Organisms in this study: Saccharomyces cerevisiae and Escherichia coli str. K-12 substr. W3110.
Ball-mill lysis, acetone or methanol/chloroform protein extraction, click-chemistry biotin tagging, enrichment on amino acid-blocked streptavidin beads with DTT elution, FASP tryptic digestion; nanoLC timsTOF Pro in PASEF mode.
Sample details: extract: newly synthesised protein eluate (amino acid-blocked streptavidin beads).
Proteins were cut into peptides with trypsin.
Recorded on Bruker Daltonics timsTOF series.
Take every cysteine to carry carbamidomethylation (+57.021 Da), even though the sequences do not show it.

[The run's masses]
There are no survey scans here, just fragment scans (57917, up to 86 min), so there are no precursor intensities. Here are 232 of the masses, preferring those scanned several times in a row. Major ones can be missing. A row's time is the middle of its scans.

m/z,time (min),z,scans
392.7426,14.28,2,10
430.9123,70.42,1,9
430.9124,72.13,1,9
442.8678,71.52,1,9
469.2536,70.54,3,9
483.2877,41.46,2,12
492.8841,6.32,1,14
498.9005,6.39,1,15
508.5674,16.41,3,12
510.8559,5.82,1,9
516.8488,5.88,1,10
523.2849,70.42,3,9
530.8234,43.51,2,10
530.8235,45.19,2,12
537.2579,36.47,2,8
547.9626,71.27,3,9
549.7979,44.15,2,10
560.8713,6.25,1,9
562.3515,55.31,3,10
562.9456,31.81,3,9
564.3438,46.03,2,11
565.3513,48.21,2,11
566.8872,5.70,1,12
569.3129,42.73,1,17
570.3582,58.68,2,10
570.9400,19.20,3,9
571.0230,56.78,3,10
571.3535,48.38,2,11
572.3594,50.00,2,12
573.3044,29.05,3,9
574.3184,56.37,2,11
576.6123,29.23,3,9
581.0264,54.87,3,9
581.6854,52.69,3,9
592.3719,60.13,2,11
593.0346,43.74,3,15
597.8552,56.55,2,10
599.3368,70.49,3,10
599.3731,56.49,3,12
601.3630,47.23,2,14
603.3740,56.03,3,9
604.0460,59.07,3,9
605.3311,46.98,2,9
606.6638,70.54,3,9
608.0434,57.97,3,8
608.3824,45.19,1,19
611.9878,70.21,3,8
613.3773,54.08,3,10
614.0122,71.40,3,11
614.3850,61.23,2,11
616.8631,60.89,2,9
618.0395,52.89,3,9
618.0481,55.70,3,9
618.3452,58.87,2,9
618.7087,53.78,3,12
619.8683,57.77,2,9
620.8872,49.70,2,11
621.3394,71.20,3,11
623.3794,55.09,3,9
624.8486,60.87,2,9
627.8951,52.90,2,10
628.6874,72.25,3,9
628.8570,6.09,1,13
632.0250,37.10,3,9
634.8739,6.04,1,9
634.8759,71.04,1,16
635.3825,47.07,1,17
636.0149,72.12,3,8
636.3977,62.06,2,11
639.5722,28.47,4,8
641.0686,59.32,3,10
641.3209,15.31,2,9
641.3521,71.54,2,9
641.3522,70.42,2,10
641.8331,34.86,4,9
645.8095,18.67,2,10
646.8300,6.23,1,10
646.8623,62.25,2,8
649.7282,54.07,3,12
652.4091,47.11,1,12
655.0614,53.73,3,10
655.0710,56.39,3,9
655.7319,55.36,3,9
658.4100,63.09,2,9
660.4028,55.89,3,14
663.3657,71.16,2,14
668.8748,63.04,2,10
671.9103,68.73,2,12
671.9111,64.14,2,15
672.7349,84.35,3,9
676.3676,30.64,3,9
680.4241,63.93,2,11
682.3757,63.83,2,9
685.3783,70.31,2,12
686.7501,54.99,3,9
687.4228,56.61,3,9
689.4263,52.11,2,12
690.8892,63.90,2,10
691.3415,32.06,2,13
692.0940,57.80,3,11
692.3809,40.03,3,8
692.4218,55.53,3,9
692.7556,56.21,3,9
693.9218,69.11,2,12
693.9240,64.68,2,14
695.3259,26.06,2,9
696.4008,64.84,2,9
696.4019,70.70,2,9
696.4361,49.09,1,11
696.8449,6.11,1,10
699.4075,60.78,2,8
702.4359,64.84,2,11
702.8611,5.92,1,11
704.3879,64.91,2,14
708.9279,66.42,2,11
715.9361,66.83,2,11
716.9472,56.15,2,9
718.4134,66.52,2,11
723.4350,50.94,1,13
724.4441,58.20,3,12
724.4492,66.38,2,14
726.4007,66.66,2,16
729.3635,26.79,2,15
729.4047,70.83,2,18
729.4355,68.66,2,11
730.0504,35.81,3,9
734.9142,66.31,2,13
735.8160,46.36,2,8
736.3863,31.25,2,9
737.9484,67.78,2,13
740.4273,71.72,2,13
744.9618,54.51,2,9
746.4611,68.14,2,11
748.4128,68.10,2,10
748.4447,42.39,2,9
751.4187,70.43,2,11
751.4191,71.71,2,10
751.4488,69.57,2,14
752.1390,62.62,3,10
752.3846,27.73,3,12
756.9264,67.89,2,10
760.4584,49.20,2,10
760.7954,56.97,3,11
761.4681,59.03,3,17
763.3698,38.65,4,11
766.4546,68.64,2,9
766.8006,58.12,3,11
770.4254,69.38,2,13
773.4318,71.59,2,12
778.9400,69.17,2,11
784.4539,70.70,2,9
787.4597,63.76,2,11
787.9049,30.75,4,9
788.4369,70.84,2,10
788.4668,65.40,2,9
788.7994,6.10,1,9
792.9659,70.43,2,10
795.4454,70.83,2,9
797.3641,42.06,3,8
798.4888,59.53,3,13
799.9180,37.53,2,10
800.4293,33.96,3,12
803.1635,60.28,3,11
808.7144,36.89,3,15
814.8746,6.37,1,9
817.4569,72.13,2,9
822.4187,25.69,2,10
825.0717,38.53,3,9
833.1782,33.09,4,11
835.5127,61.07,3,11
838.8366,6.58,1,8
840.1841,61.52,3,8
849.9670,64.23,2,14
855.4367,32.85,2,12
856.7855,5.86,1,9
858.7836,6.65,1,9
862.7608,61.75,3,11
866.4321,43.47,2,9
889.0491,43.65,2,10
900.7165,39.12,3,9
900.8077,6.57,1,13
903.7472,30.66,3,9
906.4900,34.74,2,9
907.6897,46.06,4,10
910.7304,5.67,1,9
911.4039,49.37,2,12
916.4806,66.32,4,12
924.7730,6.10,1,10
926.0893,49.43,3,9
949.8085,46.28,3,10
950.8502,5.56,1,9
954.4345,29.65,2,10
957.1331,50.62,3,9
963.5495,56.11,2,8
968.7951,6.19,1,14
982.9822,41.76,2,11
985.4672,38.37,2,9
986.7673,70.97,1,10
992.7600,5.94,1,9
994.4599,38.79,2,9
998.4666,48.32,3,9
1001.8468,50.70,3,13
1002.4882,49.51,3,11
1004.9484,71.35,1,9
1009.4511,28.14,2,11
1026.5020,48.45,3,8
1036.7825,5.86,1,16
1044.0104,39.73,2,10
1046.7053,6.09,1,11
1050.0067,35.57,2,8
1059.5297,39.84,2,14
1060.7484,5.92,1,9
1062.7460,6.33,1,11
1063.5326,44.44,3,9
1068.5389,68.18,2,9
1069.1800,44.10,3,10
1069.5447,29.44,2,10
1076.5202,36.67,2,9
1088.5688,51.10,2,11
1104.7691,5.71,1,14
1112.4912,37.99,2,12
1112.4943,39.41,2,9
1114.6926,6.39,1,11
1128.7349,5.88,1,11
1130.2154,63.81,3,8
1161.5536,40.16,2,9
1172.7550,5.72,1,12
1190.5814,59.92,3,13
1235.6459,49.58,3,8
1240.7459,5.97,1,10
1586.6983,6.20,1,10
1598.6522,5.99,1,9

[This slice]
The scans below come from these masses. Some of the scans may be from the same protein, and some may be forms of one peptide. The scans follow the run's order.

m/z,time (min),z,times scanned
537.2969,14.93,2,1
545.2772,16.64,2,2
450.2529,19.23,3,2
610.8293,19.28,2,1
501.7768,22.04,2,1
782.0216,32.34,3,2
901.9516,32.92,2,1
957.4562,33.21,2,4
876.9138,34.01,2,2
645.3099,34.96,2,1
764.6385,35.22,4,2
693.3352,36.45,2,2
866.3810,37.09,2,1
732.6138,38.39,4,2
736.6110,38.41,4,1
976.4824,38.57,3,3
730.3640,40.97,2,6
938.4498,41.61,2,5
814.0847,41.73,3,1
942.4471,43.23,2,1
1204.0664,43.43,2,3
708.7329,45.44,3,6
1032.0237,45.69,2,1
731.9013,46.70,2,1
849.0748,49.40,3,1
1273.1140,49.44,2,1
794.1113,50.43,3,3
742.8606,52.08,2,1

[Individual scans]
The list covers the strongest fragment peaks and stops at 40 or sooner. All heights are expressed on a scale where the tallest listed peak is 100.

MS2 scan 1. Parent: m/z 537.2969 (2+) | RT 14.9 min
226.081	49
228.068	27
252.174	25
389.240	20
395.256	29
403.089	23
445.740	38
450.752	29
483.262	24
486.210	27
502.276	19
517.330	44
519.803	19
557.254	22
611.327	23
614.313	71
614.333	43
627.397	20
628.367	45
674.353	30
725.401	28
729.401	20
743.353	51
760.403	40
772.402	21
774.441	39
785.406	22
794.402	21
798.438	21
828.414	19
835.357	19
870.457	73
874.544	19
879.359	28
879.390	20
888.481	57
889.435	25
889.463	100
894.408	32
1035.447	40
Assignments: 389.240 [y(3)], 517.330 [y(4)], 557.254 [b(5)], 628.367 [y(5)-H2O], 774.441 [y(6)], 798.438 [b(7)], 889.463 [y(7)]
Match: AIDQEKLEK
Confidence in the match: 98%
Other possibilities: -
Protein: Transaldolase B (talB, P0A871)

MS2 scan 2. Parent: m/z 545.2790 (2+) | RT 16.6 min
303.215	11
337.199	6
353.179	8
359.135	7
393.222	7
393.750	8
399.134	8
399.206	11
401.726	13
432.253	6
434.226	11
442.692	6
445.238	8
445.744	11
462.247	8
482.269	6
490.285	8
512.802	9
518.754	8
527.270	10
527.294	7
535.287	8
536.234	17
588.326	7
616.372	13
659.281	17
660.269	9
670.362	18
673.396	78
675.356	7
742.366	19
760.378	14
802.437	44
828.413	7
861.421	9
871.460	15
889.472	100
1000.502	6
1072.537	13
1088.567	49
Assignments: 303.215 [y(2)], 337.199 [y(6)++], 401.726 [y(7)++], 432.253 [y(3)], 445.238 [y(8)++], 616.372 [y(5)], 673.396 [y(6)], 802.437 [y(7)], 871.460 [y(8)-H2O], 889.472 [y(8)], 1000.502 [y(9)-H2O]
Match: AESEGAIERK
Confidence in the match: 99%
Other possibilities: -
Protein: Transaldolase B (talB, P0A871)

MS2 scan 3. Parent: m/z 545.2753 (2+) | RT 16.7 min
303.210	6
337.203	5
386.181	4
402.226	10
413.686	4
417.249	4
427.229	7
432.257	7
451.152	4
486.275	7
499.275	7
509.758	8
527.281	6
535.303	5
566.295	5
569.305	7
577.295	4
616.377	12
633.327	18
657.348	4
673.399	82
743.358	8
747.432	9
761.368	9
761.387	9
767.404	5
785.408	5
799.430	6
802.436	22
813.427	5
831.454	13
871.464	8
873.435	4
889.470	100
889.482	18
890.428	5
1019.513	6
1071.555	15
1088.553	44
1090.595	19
Same precursor as scan 2 and at about the same time. Shared peaks include scan 2's y(2), y(3), y(5), y(6), y(6)++, y(7) and y(8).
Assignments: 303.210 [y(2)], 337.203 [y(6)++], 432.257 [y(3)], 509.758 [y(9)++], 616.377 [y(5)], 673.399 [y(6)], 785.408 [y(7)-NH3], 802.436 [y(7)], 871.464 [y(8)-H2O], 889.470 [y(8)]
Match: AESEGAIERK
Confidence in the match: 99%
Other possibilities: -
Protein: Transaldolase B (talB, P0A871)

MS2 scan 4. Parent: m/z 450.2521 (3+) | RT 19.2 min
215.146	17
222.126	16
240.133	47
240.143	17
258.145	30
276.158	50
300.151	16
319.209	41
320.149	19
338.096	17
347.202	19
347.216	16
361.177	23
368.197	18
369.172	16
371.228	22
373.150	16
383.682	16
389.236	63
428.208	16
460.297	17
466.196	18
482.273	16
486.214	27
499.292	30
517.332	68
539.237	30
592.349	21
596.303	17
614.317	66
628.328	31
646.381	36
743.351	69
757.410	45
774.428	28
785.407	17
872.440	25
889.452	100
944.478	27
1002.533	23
Against scan 1, this peptide measures about 275.16 Da heavier. Shared peaks include that scan's y(3), y(4), y(6) and y(7).
Assignments: 258.145 [y(2)-H2O], 276.158 [y(2)], 300.151 [int(AID)], 319.209 [a(3)], 347.202 [b(3)], 371.228 [y(3)-H2O], 389.236 [y(3)], 428.208 [int(AIDQ)], 460.297 [b(4)], 486.214 [int(IDQE)], 517.332 [y(4)], 646.381 [y(5)], 757.410 [y(6)-NH3], 774.428 [y(6)], 872.440 [y(7)-NH3], 889.452 [y(7)], 1002.533 [y(8)]
Match: KFAIDQEKLEK
Confidence in the match: 99%
Other possibilities: -
Protein: Transaldolase B (talB, P0A871)

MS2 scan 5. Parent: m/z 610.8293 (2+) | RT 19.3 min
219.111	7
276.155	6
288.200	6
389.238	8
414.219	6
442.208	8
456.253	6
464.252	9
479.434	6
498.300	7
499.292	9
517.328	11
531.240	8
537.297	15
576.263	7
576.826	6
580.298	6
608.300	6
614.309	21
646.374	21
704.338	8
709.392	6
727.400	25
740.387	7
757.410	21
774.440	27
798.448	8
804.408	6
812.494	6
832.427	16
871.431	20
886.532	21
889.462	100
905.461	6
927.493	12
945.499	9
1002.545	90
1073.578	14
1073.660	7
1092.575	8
Against scan 4, the neutral mass is about 128.09 Da lighter. The peaks in common include scan 4's y(2), y(3), y(4), y(5), y(6), y(7) and y(8). Moved by the same mass: that scan's b(3) to 219.111 (b(2) here).
Assignments: 219.111 [b(2)], 276.155 [y(2)], 389.238 [y(3)], 464.252 [b(8)-H2O++], 517.328 [y(4)], 537.297 [y(9)++], 646.374 [y(5)], 704.338 [b(6)], 757.410 [y(6)-NH3], 774.440 [y(6)], 832.427 [b(7)], 889.462 [y(7)], 927.493 [b(8)-H2O], 945.499 [b(8)], 1002.545 [y(8)], 1073.578 [y(9)]
Match: FAIDQEKLEK
Confidence in the match: 99%
Other possibilities: -
Protein: Transaldolase B (talB, P0A871)

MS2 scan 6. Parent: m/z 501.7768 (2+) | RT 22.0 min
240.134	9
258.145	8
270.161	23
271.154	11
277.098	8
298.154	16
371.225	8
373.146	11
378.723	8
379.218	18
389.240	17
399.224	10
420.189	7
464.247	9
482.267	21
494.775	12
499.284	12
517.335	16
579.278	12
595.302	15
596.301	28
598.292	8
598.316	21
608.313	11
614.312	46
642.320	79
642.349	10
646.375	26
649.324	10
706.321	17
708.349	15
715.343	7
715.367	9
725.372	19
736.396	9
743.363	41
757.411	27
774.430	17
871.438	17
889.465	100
Relative to scan 1, the neutral mass is about 71.04 Da lighter. The peaks in common include scan 1's y(3), y(4), y(6) and y(7).
Assignments: 258.145 [y(2)-H2O], 371.225 [y(3)-H2O], 389.240 [y(3)], 499.284 [int(QEKL)], 517.335 [y(4)], 596.301 [b(5)-H2O], 614.312 [b(5)], 646.375 [y(5)], 757.411 [y(6)-NH3], 774.430 [y(6)], 871.438 [y(7)-H2O], 889.465 [y(7)]
Match: IDQEKLEK
Confidence in the match: 99%
Other possibilities: -
Protein: Transaldolase B (talB, P0A871)

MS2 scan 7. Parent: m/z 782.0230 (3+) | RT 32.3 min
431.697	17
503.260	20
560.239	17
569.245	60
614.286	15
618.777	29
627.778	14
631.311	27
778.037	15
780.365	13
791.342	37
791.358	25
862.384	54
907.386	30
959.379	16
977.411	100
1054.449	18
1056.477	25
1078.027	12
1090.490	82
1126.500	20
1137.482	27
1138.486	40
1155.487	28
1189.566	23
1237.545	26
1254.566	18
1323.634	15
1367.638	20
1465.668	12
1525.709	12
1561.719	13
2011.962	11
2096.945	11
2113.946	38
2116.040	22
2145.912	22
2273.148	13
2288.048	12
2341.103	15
Assignments: 431.697 [y(7)++], 503.260 [y(4)], 569.245 [b(10)-H2O++], 614.286 [y(5)-NH3], 618.777 [b(11)-H2O++], 627.778 [b(11)++], 631.311 [y(5)], 791.342 [y(6)], 862.384 [y(7)], 907.386 [b(8)], 977.411 [y(8)], 1054.449 [b(9)], 1090.490 [y(9)], 1137.482 [b(10)-H2O], 1138.486 [b(10)-NH3], 1155.487 [b(10)], 1189.566 [y(10)], 1237.545 [b(11)-NH3], 1254.566 [b(11)], 1367.638 [b(12)], 1465.668 [b(13)-NH3], 2096.945 [y(18)-NH3], 2113.946 [y(18)]
Match: TEFDKDNGFTVLDACQVNDR
Confidence in the match: 99%
Other possibilities: -
Protein: Agmatinase (speB, P60652)

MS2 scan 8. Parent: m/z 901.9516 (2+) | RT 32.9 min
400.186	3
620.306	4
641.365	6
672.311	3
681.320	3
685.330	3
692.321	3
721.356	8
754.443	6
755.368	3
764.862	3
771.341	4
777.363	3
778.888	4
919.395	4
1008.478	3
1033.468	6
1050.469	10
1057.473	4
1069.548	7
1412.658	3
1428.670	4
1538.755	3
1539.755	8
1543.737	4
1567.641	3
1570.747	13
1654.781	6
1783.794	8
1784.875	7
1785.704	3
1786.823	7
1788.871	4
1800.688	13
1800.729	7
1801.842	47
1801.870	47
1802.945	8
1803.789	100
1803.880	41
Assignments: 620.306 [y(5)], 672.311 [b(12)++], 777.363 [b(14)-NH3++], 1069.548 [b(10)], 1570.747 [b(14)], 1654.781 [b(15)-NH3]
Match: AAEQLEKEGINCNLTL
Confidence in the match: 85%
Other possibilities: -
Protein: Transaldolase B (talB, P0A871)

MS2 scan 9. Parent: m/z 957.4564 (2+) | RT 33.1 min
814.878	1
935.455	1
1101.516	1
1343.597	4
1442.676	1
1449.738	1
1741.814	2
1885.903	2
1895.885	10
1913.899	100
Assignments: no assignments
Match: no reliable match

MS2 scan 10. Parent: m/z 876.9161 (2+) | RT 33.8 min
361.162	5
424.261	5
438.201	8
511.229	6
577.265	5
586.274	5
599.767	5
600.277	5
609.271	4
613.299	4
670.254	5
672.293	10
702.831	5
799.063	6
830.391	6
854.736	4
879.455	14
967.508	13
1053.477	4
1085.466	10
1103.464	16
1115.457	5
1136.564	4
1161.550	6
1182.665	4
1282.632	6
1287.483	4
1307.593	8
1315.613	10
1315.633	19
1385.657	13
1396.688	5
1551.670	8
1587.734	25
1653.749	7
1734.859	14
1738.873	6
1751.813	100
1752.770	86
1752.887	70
Assignments: 438.201 [y(4)], 599.767 [b(11)-H2O++], 600.277 [b(11)-NH3++], 1085.466 [b(10)-H2O], 1103.464 [b(10)], 1315.633 [b(12)], 1385.657 [b(13)-NH3], 1587.734 [b(15)]
Match: STLGHQYDNSLVSNAF
Confidence in the match: 60%
Other possibilities: -
Protein: Agmatinase (speB, P60652), if the peptide is right

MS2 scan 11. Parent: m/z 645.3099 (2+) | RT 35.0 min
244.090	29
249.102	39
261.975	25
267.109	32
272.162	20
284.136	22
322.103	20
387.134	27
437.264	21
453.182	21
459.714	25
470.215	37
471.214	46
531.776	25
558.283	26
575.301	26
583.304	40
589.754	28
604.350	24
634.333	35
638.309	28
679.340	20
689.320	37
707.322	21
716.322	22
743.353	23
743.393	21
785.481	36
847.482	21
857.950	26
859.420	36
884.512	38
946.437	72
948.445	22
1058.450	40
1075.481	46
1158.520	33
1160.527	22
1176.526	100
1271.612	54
Assignments: 267.109 [y(2)-NH3], 284.136 [y(2)], 453.182 [y(3)-NH3], 470.215 [y(3)], 575.301 [int(FLWQ)], 583.304 [y(4)], 689.320 [b(6)-H2O], 707.322 [b(6)], 859.420 [y(6)], 946.437 [y(7)], 1058.450 [y(8)-NH3], 1075.481 [y(8)], 1158.520 [y(9)-H2O], 1176.526 [y(9)]
Match: ITESEFLWQH
Confidence in the match: 99%
Other possibilities: -
Protein: Transaldolase B (talB, P0A871)

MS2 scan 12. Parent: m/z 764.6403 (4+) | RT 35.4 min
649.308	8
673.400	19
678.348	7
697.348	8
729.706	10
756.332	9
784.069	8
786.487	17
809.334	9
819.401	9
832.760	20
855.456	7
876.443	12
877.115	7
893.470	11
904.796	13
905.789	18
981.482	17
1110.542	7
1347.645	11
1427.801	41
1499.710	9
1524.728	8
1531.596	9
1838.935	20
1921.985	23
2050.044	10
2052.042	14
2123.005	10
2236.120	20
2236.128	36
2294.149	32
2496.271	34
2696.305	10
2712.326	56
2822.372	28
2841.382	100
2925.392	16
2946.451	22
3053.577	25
Relative to scan 11, this peptide measures about 1765.93 Da heavier. Moved by the same mass: scan 11's y(2) to 2050.044 (y(18) here), y(3) to 2236.128 (y(19) here), y(7) to 2712.326 (y(23) here), y(8) to 2841.382 (y(24) here).
Assignments: 673.400 [y(6)], 786.487 [y(7)], 832.760 [y(21)+++], 904.796 [y(23)+++], 981.482 [y(25)+++], 1427.801 [y(13)], 1921.985 [y(17)], 2050.044 [y(18)], 2236.128 [y(19)], 2496.271 [y(21)], 2712.326 [y(23)], 2841.382 [y(24)], 2925.392 [y(25)-NH3]
Match: ITESEFLWQHNQDPMAVDKLAEGIRK
Confidence in the match: 90%
Other possibilities: -
Protein: Transaldolase B (talB, P0A871)

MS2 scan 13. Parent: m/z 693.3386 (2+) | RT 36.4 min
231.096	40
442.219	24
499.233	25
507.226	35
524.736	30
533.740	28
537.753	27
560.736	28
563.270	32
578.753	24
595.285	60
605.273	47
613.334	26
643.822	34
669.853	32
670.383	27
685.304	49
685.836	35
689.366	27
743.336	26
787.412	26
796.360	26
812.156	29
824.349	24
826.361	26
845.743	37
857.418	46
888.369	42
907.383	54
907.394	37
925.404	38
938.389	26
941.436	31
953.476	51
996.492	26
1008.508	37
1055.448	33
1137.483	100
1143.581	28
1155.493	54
Assignments: 231.096 [b(2)], 907.383 [b(8)], 1008.508 [y(9)], 1137.483 [b(10)-H2O], 1155.493 [b(10)]
Match: TEFDKDNGFTVL
Confidence in the match: 70%
Other possibilities: -
Protein: Agmatinase (speB, P60652), if the peptide is right

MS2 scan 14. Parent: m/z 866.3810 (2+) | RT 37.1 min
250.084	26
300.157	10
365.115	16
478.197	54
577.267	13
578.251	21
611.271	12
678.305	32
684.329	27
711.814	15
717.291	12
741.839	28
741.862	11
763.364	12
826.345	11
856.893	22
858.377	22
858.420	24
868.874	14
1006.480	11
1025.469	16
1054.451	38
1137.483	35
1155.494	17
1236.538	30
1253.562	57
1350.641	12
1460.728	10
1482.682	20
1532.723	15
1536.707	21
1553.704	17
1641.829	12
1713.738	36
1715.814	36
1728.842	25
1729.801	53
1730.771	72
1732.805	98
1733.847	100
Compared with scan 7, this peptide measures about 612.30 Da lighter. Recurring here: scan 7's b(9) and b(10). Shifted by that mass: scan 7's y(7) to 250.084 (y(2) here), y(8) to 365.115 (y(3) here), y(9) to 478.197 (y(4) here), y(10) to 577.267 (y(5) here).
Assignments: 250.084 [y(2)], 300.157 [int(LDA)], 365.115 [y(3)], 478.197 [y(4)], 577.267 [y(5)], 578.251 [b(10)++], 611.271 [y(11)-H2O++], 678.305 [y(6)], 684.329 [b(12)++], 741.839 [b(13)++], 1054.451 [b(9)], 1137.483 [b(10)-H2O], 1155.494 [b(10)], 1236.538 [b(11)-H2O], 1350.641 [b(12)-NH3], 1482.682 [b(13)], 1536.707 [b(14)-NH3], 1553.704 [b(14)]
Match: TEFDKDNGFTVLDAC
Confidence in the match: 90%
Other possibilities: -
Protein: Agmatinase (speB, P60652)

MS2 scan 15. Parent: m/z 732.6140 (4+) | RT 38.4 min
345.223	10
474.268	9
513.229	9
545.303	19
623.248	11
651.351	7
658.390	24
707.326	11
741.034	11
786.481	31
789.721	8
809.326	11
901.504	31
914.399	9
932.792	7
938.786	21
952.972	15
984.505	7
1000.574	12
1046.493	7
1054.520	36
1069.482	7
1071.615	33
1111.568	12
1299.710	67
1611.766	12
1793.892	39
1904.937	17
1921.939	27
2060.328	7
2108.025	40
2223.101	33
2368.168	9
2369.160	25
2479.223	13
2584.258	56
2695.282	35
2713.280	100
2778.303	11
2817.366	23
Relative to scan 12, the neutral mass is about 128.11 Da lighter. Moved by the same mass: that scan's y(6) to 545.303 (y(5) here), y(7) to 658.390 (y(6) here), y(13) to 1299.710 (y(12) here), y(17) to 1793.892 (y(16) here), y(18) to 1921.939 (y(17) here).
Assignments: 345.223 [y(3)], 474.268 [y(4)], 545.303 [y(5)], 658.390 [y(6)], 707.326 [b(6)], 741.034 [y(19)+++], 786.481 [y(7)], 901.504 [y(8)], 938.786 [y(24)+++], 952.972 [y(17)-NH3++], 1000.574 [y(9)], 1054.520 [y(18)++], 1071.615 [y(10)], 1299.710 [y(12)], 1793.892 [y(16)], 1904.937 [y(17)-NH3], 1921.939 [y(17)], 2108.025 [y(18)], 2368.168 [y(20)], 2369.160 [y(20) M+1], 2479.223 [y(21)-H2O], 2584.258 [y(22)], 2695.282 [y(23)-H2O], 2713.280 [y(23)]
Match: ITESEFLWQHNQDPMAVDKLAEGIR
Confidence in the match: 99%
Other possibilities: -
Protein: Transaldolase B (talB, P0A871)

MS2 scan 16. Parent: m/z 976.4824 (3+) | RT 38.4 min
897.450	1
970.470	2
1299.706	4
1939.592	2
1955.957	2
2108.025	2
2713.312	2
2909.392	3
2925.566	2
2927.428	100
The same neutral mass as scan 15, in a different charge state and at about the same time. Shared peaks include scan 15's y(12), y(18) and y(23).
Assignments: 897.450 [y(16)++], 970.470 [parent-H2O+++], 1299.706 [y(12)], 2108.025 [y(18)], 2713.312 [y(23)], 2927.428 [parent]
Match: ITESEFLWQHNQDPMAVDKLAEGIR
Confidence in the match: 60%
Other possibilities: -
Protein: Transaldolase B (talB, P0A871), if the peptide is right

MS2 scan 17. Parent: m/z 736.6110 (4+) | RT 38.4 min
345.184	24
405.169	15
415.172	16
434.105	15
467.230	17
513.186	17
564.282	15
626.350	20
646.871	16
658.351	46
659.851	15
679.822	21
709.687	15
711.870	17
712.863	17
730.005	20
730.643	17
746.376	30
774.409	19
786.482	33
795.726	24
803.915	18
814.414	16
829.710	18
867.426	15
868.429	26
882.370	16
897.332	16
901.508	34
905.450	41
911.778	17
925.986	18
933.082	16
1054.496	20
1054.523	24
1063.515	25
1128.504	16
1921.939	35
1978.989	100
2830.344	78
Against scan 15, the neutral mass is about 15.99 Da heavier. Shared peaks include scan 15's y(7) and y(8). Moved by the same mass, divided by the ion's charge: scan 15's y(19)+++ to 746.376.
Assignments: 658.351 [y(12)++], 746.376 [y(19)+++], 786.482 [y(7)], 867.426 [y(22)+++], 901.508 [y(8)], 905.450 [y(16)++], 2830.344 [y(24)]
Match: ITESEFLWQHNQDPM[+15.9949]AVDKLAEGIR
Confidence in the match: 90%
Other possibilities: -
Protein: Transaldolase B (talB, P0A871)

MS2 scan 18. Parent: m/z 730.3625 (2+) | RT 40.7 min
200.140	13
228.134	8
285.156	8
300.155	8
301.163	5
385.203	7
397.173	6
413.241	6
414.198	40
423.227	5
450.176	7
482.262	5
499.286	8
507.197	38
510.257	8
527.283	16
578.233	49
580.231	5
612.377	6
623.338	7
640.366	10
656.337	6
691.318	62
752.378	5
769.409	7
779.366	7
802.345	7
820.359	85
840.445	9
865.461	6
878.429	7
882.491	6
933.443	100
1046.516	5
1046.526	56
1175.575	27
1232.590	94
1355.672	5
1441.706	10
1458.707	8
Assignments: 200.140 [a(2)], 228.134 [b(2)], 285.156 [b(3)], 300.155 [int(IGE)], 397.173 [b(4)-NH3], 413.241 [int(IGEI)], 414.198 [b(4)], 450.176 [y(3)], 499.286 [a(5)], 507.197 [y(4)], 510.257 [b(5)-NH3], 527.283 [b(5)], 578.233 [y(5)], 623.338 [b(6)-NH3], 640.366 [b(6)], 691.318 [y(6)], 752.378 [b(7)-NH3], 769.409 [b(7)], 802.345 [y(7)-H2O], 820.359 [y(7)], 865.461 [b(8)-NH3], 882.491 [b(8)], 933.443 [y(8)], 1046.526 [y(9)], 1175.575 [y(10)], 1232.590 [y(11)]
Match: NIGEILELAGCDR
Confidence in the match: 99%
Other possibilities: -
Protein: Transaldolase B (talB, P0A871)

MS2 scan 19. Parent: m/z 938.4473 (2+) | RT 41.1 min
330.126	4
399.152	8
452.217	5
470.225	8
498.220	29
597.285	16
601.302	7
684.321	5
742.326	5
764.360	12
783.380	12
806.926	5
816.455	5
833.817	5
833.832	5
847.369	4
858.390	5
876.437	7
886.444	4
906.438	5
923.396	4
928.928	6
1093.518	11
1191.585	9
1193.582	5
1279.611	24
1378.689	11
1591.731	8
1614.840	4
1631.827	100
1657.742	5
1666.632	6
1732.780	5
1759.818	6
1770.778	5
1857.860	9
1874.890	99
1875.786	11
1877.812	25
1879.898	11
Assignments: 399.152 [b(4)], 470.225 [a(5)], 498.220 [b(5)], 597.285 [b(6)], 601.302 [y(4)], 684.321 [b(7)], 764.360 [y(5)], 783.380 [b(8)], 1093.518 [y(8)], 1279.611 [y(10)], 1378.689 [y(11)], 1631.827 [y(14)]
Match: EDPGVVSVSEIYQYYK
Confidence in the match: 98%
Other possibilities: -
Protein: Transaldolase B (talB, P0A871)

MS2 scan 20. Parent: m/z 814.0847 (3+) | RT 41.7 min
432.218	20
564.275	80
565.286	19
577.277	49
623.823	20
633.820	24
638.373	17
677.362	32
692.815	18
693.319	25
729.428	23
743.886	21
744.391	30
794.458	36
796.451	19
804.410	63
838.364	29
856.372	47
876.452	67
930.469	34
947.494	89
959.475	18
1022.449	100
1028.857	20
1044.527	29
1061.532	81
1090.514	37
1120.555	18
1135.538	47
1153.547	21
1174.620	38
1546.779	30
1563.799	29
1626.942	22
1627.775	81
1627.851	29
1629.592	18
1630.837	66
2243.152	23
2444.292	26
Assignments: 564.275 [y(4)], 677.362 [y(5)], 838.364 [b(8)-H2O], 856.372 [b(8)], 876.452 [y(7)], 930.469 [y(8)-NH3], 947.494 [y(8)], 1022.449 [b(10)-H2O], 1061.532 [y(9)], 1135.538 [b(11)-H2O], 1153.547 [b(11)], 1174.620 [y(10)], 1546.779 [b(15)-H2O]
Match: QPQDATTNPSLILNAAQIPEYR
Confidence in the match: 90%
Other possibilities: -
Protein: Transaldolase B (talB, P0A871)

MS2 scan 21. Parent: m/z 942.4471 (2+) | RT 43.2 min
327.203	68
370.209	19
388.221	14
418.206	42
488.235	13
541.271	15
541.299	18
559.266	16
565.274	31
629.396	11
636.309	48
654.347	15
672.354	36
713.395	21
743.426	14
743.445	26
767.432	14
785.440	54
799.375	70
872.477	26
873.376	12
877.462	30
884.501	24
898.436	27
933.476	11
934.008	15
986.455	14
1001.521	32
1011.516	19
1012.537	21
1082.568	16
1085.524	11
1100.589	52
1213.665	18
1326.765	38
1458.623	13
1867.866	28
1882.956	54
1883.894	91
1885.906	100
Assignments: 327.203 [b(3)], 418.206 [y(4)], 541.299 [b(5)], 565.274 [y(5)], 636.309 [y(6)], 799.375 [y(7)], 873.376 [b(8)], 898.436 [y(8)], 986.455 [b(9)], 1011.516 [y(9)], 1085.524 [b(10)], 1458.623 [y(13)], 1883.894 [parent]
Match: LNVVDCGDLVYAFGDAR
Confidence in the match: 99%
Other possibilities: -
Protein: Agmatinase (speB, P60652)

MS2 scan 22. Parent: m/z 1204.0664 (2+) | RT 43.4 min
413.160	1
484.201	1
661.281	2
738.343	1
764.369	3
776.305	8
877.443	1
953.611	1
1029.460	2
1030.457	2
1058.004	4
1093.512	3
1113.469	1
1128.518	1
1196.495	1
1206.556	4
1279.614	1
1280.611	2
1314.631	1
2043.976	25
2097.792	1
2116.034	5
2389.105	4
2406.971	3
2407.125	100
Compared with scan 19, the neutral mass is about 531.24 Da heavier. Shared peaks include scan 19's y(5), y(8) and y(10). Moved by the same mass: scan 19's b(5) to 1029.460 (b(10) here), b(6) to 1128.518 (b(11) here), b(8) to 1314.631 (b(13) here).
Assignments: 661.281 [b(6)], 764.369 [y(5)], 776.305 [b(7)], 877.443 [y(6)], 1029.460 [b(10)], 1030.457 [b(10) M+1], 1058.004 [y(19)++], 1093.512 [y(8)], 1128.518 [b(11)], 1279.614 [y(10)], 1280.611 [y(10) M+1], 1314.631 [b(13)], 2043.976 [y(18)], 2407.125 [parent]
Match: EYAPAEDPGVVSVSEIYQYYK
Confidence in the match: 90%
Other possibilities: -
Protein: Transaldolase B (talB, P0A871)

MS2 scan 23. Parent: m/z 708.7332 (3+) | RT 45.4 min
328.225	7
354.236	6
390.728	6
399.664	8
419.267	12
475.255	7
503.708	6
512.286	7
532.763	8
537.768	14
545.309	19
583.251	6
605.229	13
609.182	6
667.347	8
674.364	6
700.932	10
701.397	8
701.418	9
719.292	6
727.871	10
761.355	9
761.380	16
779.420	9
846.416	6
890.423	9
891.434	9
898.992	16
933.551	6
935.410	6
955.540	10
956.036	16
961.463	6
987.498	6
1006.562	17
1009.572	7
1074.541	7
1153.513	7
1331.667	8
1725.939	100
Assignments: 328.225 [b(3)], 537.768 [y(10)++], 545.309 [y(5)], 761.380 [y(7)], 779.420 [y(14)++], 890.423 [y(8)], 891.434 [y(8) M+1], 898.992 [y(17)++], 955.540 [y(18)++], 956.036 [y(18)++ M+1], 961.463 [y(9)], 1074.541 [y(10)], 1331.667 [y(12)], 1725.939 [y(16)]
Match: LTIAPALLKELAESEGAIER
Confidence in the match: 99%
Other possibilities: -
Protein: Transaldolase B (talB, P0A871)

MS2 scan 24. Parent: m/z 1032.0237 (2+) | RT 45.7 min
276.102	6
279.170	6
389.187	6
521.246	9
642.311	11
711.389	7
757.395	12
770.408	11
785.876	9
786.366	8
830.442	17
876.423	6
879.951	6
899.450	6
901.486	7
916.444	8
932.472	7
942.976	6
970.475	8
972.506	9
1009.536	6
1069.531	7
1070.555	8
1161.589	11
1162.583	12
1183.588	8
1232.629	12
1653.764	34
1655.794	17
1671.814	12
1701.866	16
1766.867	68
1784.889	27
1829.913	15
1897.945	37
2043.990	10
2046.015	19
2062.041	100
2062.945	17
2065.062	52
Assignments: 279.170 [y(2)], 642.311 [b(6)], 711.389 [y(12)++], 770.408 [b(7)], 785.876 [b(14)++], 899.450 [b(8)], 1183.588 [b(11)], 1653.764 [b(15)-H2O], 1671.814 [b(15)], 1766.867 [b(16)-H2O], 1784.889 [b(16)], 1897.945 [b(17)]
Match: AAEQLEKEGINCNLTLLF
Confidence in the match: 90%
Other possibilities: -
Protein: Transaldolase B (talB, P0A871)

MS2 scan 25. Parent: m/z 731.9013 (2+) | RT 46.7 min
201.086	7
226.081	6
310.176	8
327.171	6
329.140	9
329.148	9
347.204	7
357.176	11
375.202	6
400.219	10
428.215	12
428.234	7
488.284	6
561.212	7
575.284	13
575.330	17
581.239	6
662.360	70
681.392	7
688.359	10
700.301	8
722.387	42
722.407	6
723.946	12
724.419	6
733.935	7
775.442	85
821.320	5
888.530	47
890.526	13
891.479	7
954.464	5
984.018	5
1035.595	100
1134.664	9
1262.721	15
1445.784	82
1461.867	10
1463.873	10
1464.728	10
Assignments: 201.086 [b(2)], 329.148 [b(4)], 357.176 [int(EAGV)], 375.202 [int(AGVF)], 400.219 [a(5)], 428.215 [b(5)], 575.284 [b(6)], 575.330 [y(5)], 662.360 [y(6)], 688.359 [b(7)], 775.442 [y(7)], 888.530 [y(8)], 1035.595 [y(9)], 1134.664 [y(10)], 1262.721 [y(12)]
Match: AEAGVFLISPFVGR
Confidence in the match: 99%
Other possibilities: -
Protein: Transaldolase B (talB, P0A871) (or a close relative)

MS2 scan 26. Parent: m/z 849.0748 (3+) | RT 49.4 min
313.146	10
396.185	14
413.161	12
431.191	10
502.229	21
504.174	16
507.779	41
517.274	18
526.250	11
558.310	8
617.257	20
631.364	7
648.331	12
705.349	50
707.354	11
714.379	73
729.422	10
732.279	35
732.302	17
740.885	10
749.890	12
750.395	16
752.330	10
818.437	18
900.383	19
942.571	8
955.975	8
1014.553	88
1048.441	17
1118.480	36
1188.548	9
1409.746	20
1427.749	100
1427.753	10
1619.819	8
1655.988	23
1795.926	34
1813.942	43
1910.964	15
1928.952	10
Assignments: 431.191 [int(DPAF)], 502.229 [int(IDCL)], 504.174 [b(4)], 507.779 [y(10)++], 558.310 [y(11)++], 617.257 [b(5)], 648.331 [y(6)], 705.349 [y(7)], 714.379 [y(15)++], 732.279 [b(6)], 740.885 [y(16)-H2O++], 749.890 [y(16)++], 750.395 [y(16)++ M+1], 818.437 [y(8)], 900.383 [b(8)], 955.975 [y(20)-H2O++], 1014.553 [y(10)], 1118.480 [b(10)], 1409.746 [y(15)-H2O], 1427.749 [y(15)], 1795.926 [y(19)-H2O], 1813.942 [y(19)], 1910.964 [y(20)-H2O], 1928.952 [y(20)]
Match: DIDCLDPAFAPGTGTPVIGGLTSDR
Confidence in the match: 90%
Other possibilities: -
Protein: Agmatinase (speB, P60652)

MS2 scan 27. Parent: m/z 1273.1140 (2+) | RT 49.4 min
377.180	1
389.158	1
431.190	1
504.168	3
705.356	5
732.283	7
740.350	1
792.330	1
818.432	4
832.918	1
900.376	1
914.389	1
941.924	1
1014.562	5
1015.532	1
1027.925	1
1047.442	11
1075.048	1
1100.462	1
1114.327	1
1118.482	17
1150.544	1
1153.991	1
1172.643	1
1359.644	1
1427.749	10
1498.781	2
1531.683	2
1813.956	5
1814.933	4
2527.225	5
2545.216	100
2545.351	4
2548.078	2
Same neutral mass as scan 26, at another charge and at about the same time. Recurring here: scan 26's b(6), b(8), b(10), y(7), y(8), y(10), y(15) and y(19).
Assignments: 377.180 [y(3)], 431.190 [int(DPAF)], 504.168 [b(4)], 705.356 [y(7)], 732.283 [b(6)], 818.432 [y(8)], 900.376 [b(8)], 1014.562 [y(10)], 1047.442 [b(9)], 1100.462 [b(10)-H2O], 1118.482 [b(10)], 1150.544 [y(23)-NH3++], 1172.643 [y(12)], 1427.749 [y(15)], 1498.781 [y(16)], 1531.683 [b(15)], 1813.956 [y(19)], 2545.216 [parent]
Match: DIDCLDPAFAPGTGTPVIGGLTSDR
Confidence in the match: 90%
Other possibilities: -
Protein: Agmatinase (speB, P60652)

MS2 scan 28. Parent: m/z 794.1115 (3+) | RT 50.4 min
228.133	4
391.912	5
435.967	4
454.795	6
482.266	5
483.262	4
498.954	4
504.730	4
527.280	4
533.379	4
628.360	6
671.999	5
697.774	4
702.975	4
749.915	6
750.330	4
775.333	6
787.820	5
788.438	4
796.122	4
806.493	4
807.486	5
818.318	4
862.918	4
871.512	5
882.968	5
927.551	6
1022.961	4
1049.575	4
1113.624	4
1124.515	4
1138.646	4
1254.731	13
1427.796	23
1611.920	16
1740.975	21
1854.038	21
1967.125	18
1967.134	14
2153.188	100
Compared with scan 18, this peptide measures about 920.60 Da heavier. Recurring here: that scan's b(2) and b(5). Moved by the same mass: scan 18's y(4) to 1427.796 (y(13) here), y(6) to 1611.920 (y(15) here), y(7) to 1740.975 (y(16) here), y(8) to 1854.038 (y(17) here), y(9) to 1967.134 (y(18) here).
Assignments: 228.133 [b(2)], 527.280 [b(5)], 749.915 [y(14)++], 788.438 [parent-NH3+++], 1427.796 [y(13)], 1611.920 [y(15)], 1740.975 [y(16)], 1854.038 [y(17)], 1967.134 [y(18)], 2153.188 [y(20)]
Match: NIGEILELAGCDRLTIAPALLK
Confidence in the match: 90%
Other possibilities: -
Protein: Transaldolase B (talB, P0A871)

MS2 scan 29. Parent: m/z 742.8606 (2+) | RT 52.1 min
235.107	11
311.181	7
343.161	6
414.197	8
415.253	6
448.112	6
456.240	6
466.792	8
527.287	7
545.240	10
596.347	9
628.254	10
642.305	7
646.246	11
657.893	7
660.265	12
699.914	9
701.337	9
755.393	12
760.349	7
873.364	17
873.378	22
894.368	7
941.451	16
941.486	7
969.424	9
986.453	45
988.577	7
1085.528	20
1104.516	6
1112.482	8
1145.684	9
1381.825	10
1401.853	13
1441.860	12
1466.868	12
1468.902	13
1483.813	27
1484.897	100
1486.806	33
Compared with scan 21, the neutral mass is about 399.17 Da lighter. Shared peaks include that scan's b(8), b(9) and b(10).
Assignments: 701.337 [b(6)], 873.378 [b(8)], 969.424 [b(9)-NH3], 986.453 [b(9)], 1085.528 [b(10)]
Match: LNVVDCGDLVYAF
Confidence in the match: 70%
Other possibilities: -
Protein: Agmatinase (speB, P60652), if the peptide is right

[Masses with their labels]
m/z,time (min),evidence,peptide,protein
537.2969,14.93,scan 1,AIDQEKLEK,talB
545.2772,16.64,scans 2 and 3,AESEGAIERK,talB
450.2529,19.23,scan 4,KFAIDQEKLEK,talB
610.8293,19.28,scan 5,FAIDQEKLEK,talB
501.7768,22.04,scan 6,IDQEKLEK,talB
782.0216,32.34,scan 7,TEFDKDNGFTVLDACQVNDR,speB
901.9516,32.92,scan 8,AAEQLEKEGINCNLTL,talB
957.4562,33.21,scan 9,unlabelled,-
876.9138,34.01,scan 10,STLGHQYDNSLVSNAF (uncertain),"speB, if the peptide is right"
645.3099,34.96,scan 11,ITESEFLWQH,talB
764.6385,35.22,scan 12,ITESEFLWQHNQDPMAVDKLAEGIRK,talB
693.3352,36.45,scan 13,TEFDKDNGFTVL (uncertain),"speB, if the peptide is right"
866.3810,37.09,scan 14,TEFDKDNGFTVLDAC,speB
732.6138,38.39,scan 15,ITESEFLWQHNQDPMAVDKLAEGIR,talB
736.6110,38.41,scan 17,ITESEFLWQHNQDPM[+15.9949]AVDKLAEGIR,talB
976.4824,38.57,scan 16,ITESEFLWQHNQDPMAVDKLAEGIR (uncertain),"talB, if the peptide is right"
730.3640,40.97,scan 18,NIGEILELAGCDR,talB
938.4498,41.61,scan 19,EDPGVVSVSEIYQYYK,talB
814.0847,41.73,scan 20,QPQDATTNPSLILNAAQIPEYR,talB
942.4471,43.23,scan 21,LNVVDCGDLVYAFGDAR,speB
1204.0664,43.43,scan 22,EYAPAEDPGVVSVSEIYQYYK,talB
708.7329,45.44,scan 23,LTIAPALLKELAESEGAIER,talB
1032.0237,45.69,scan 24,AAEQLEKEGINCNLTLLF,talB
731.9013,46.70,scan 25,AEAGVFLISPFVGR,talB (or a close relative)
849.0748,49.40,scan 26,DIDCLDPAFAPGTGTPVIGGLTSDR,speB
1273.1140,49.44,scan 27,DIDCLDPAFAPGTGTPVIGGLTSDR,speB
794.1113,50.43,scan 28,NIGEILELAGCDRLTIAPALLK,talB
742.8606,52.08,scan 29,LNVVDCGDLVYAF (uncertain),"speB, if the peptide is right"

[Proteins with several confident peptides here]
- Scans 1, 2, 3, 4, 5, 6, 8, 11, 12, 15, 17, 18, 19, 20, 22, 23, 24, 25 and 28: 17 peptides of Transaldolase B (talB, P0A871). These scans cover residues 28-49, 142-159, 168-181, 194-214, 229-262 and 276-311 of its 317 residues. 1 of the peptides could also come from a close relative. Scan 16 may belong here too.
- Scans 7, 14, 21, 26 and 27: 4 peptides of Agmatinase (speB, P60652). These scans cover residues 83-99, 188-207 and 230-254 of its 306 residues. Scans 10, 13 and 29 may belong here too.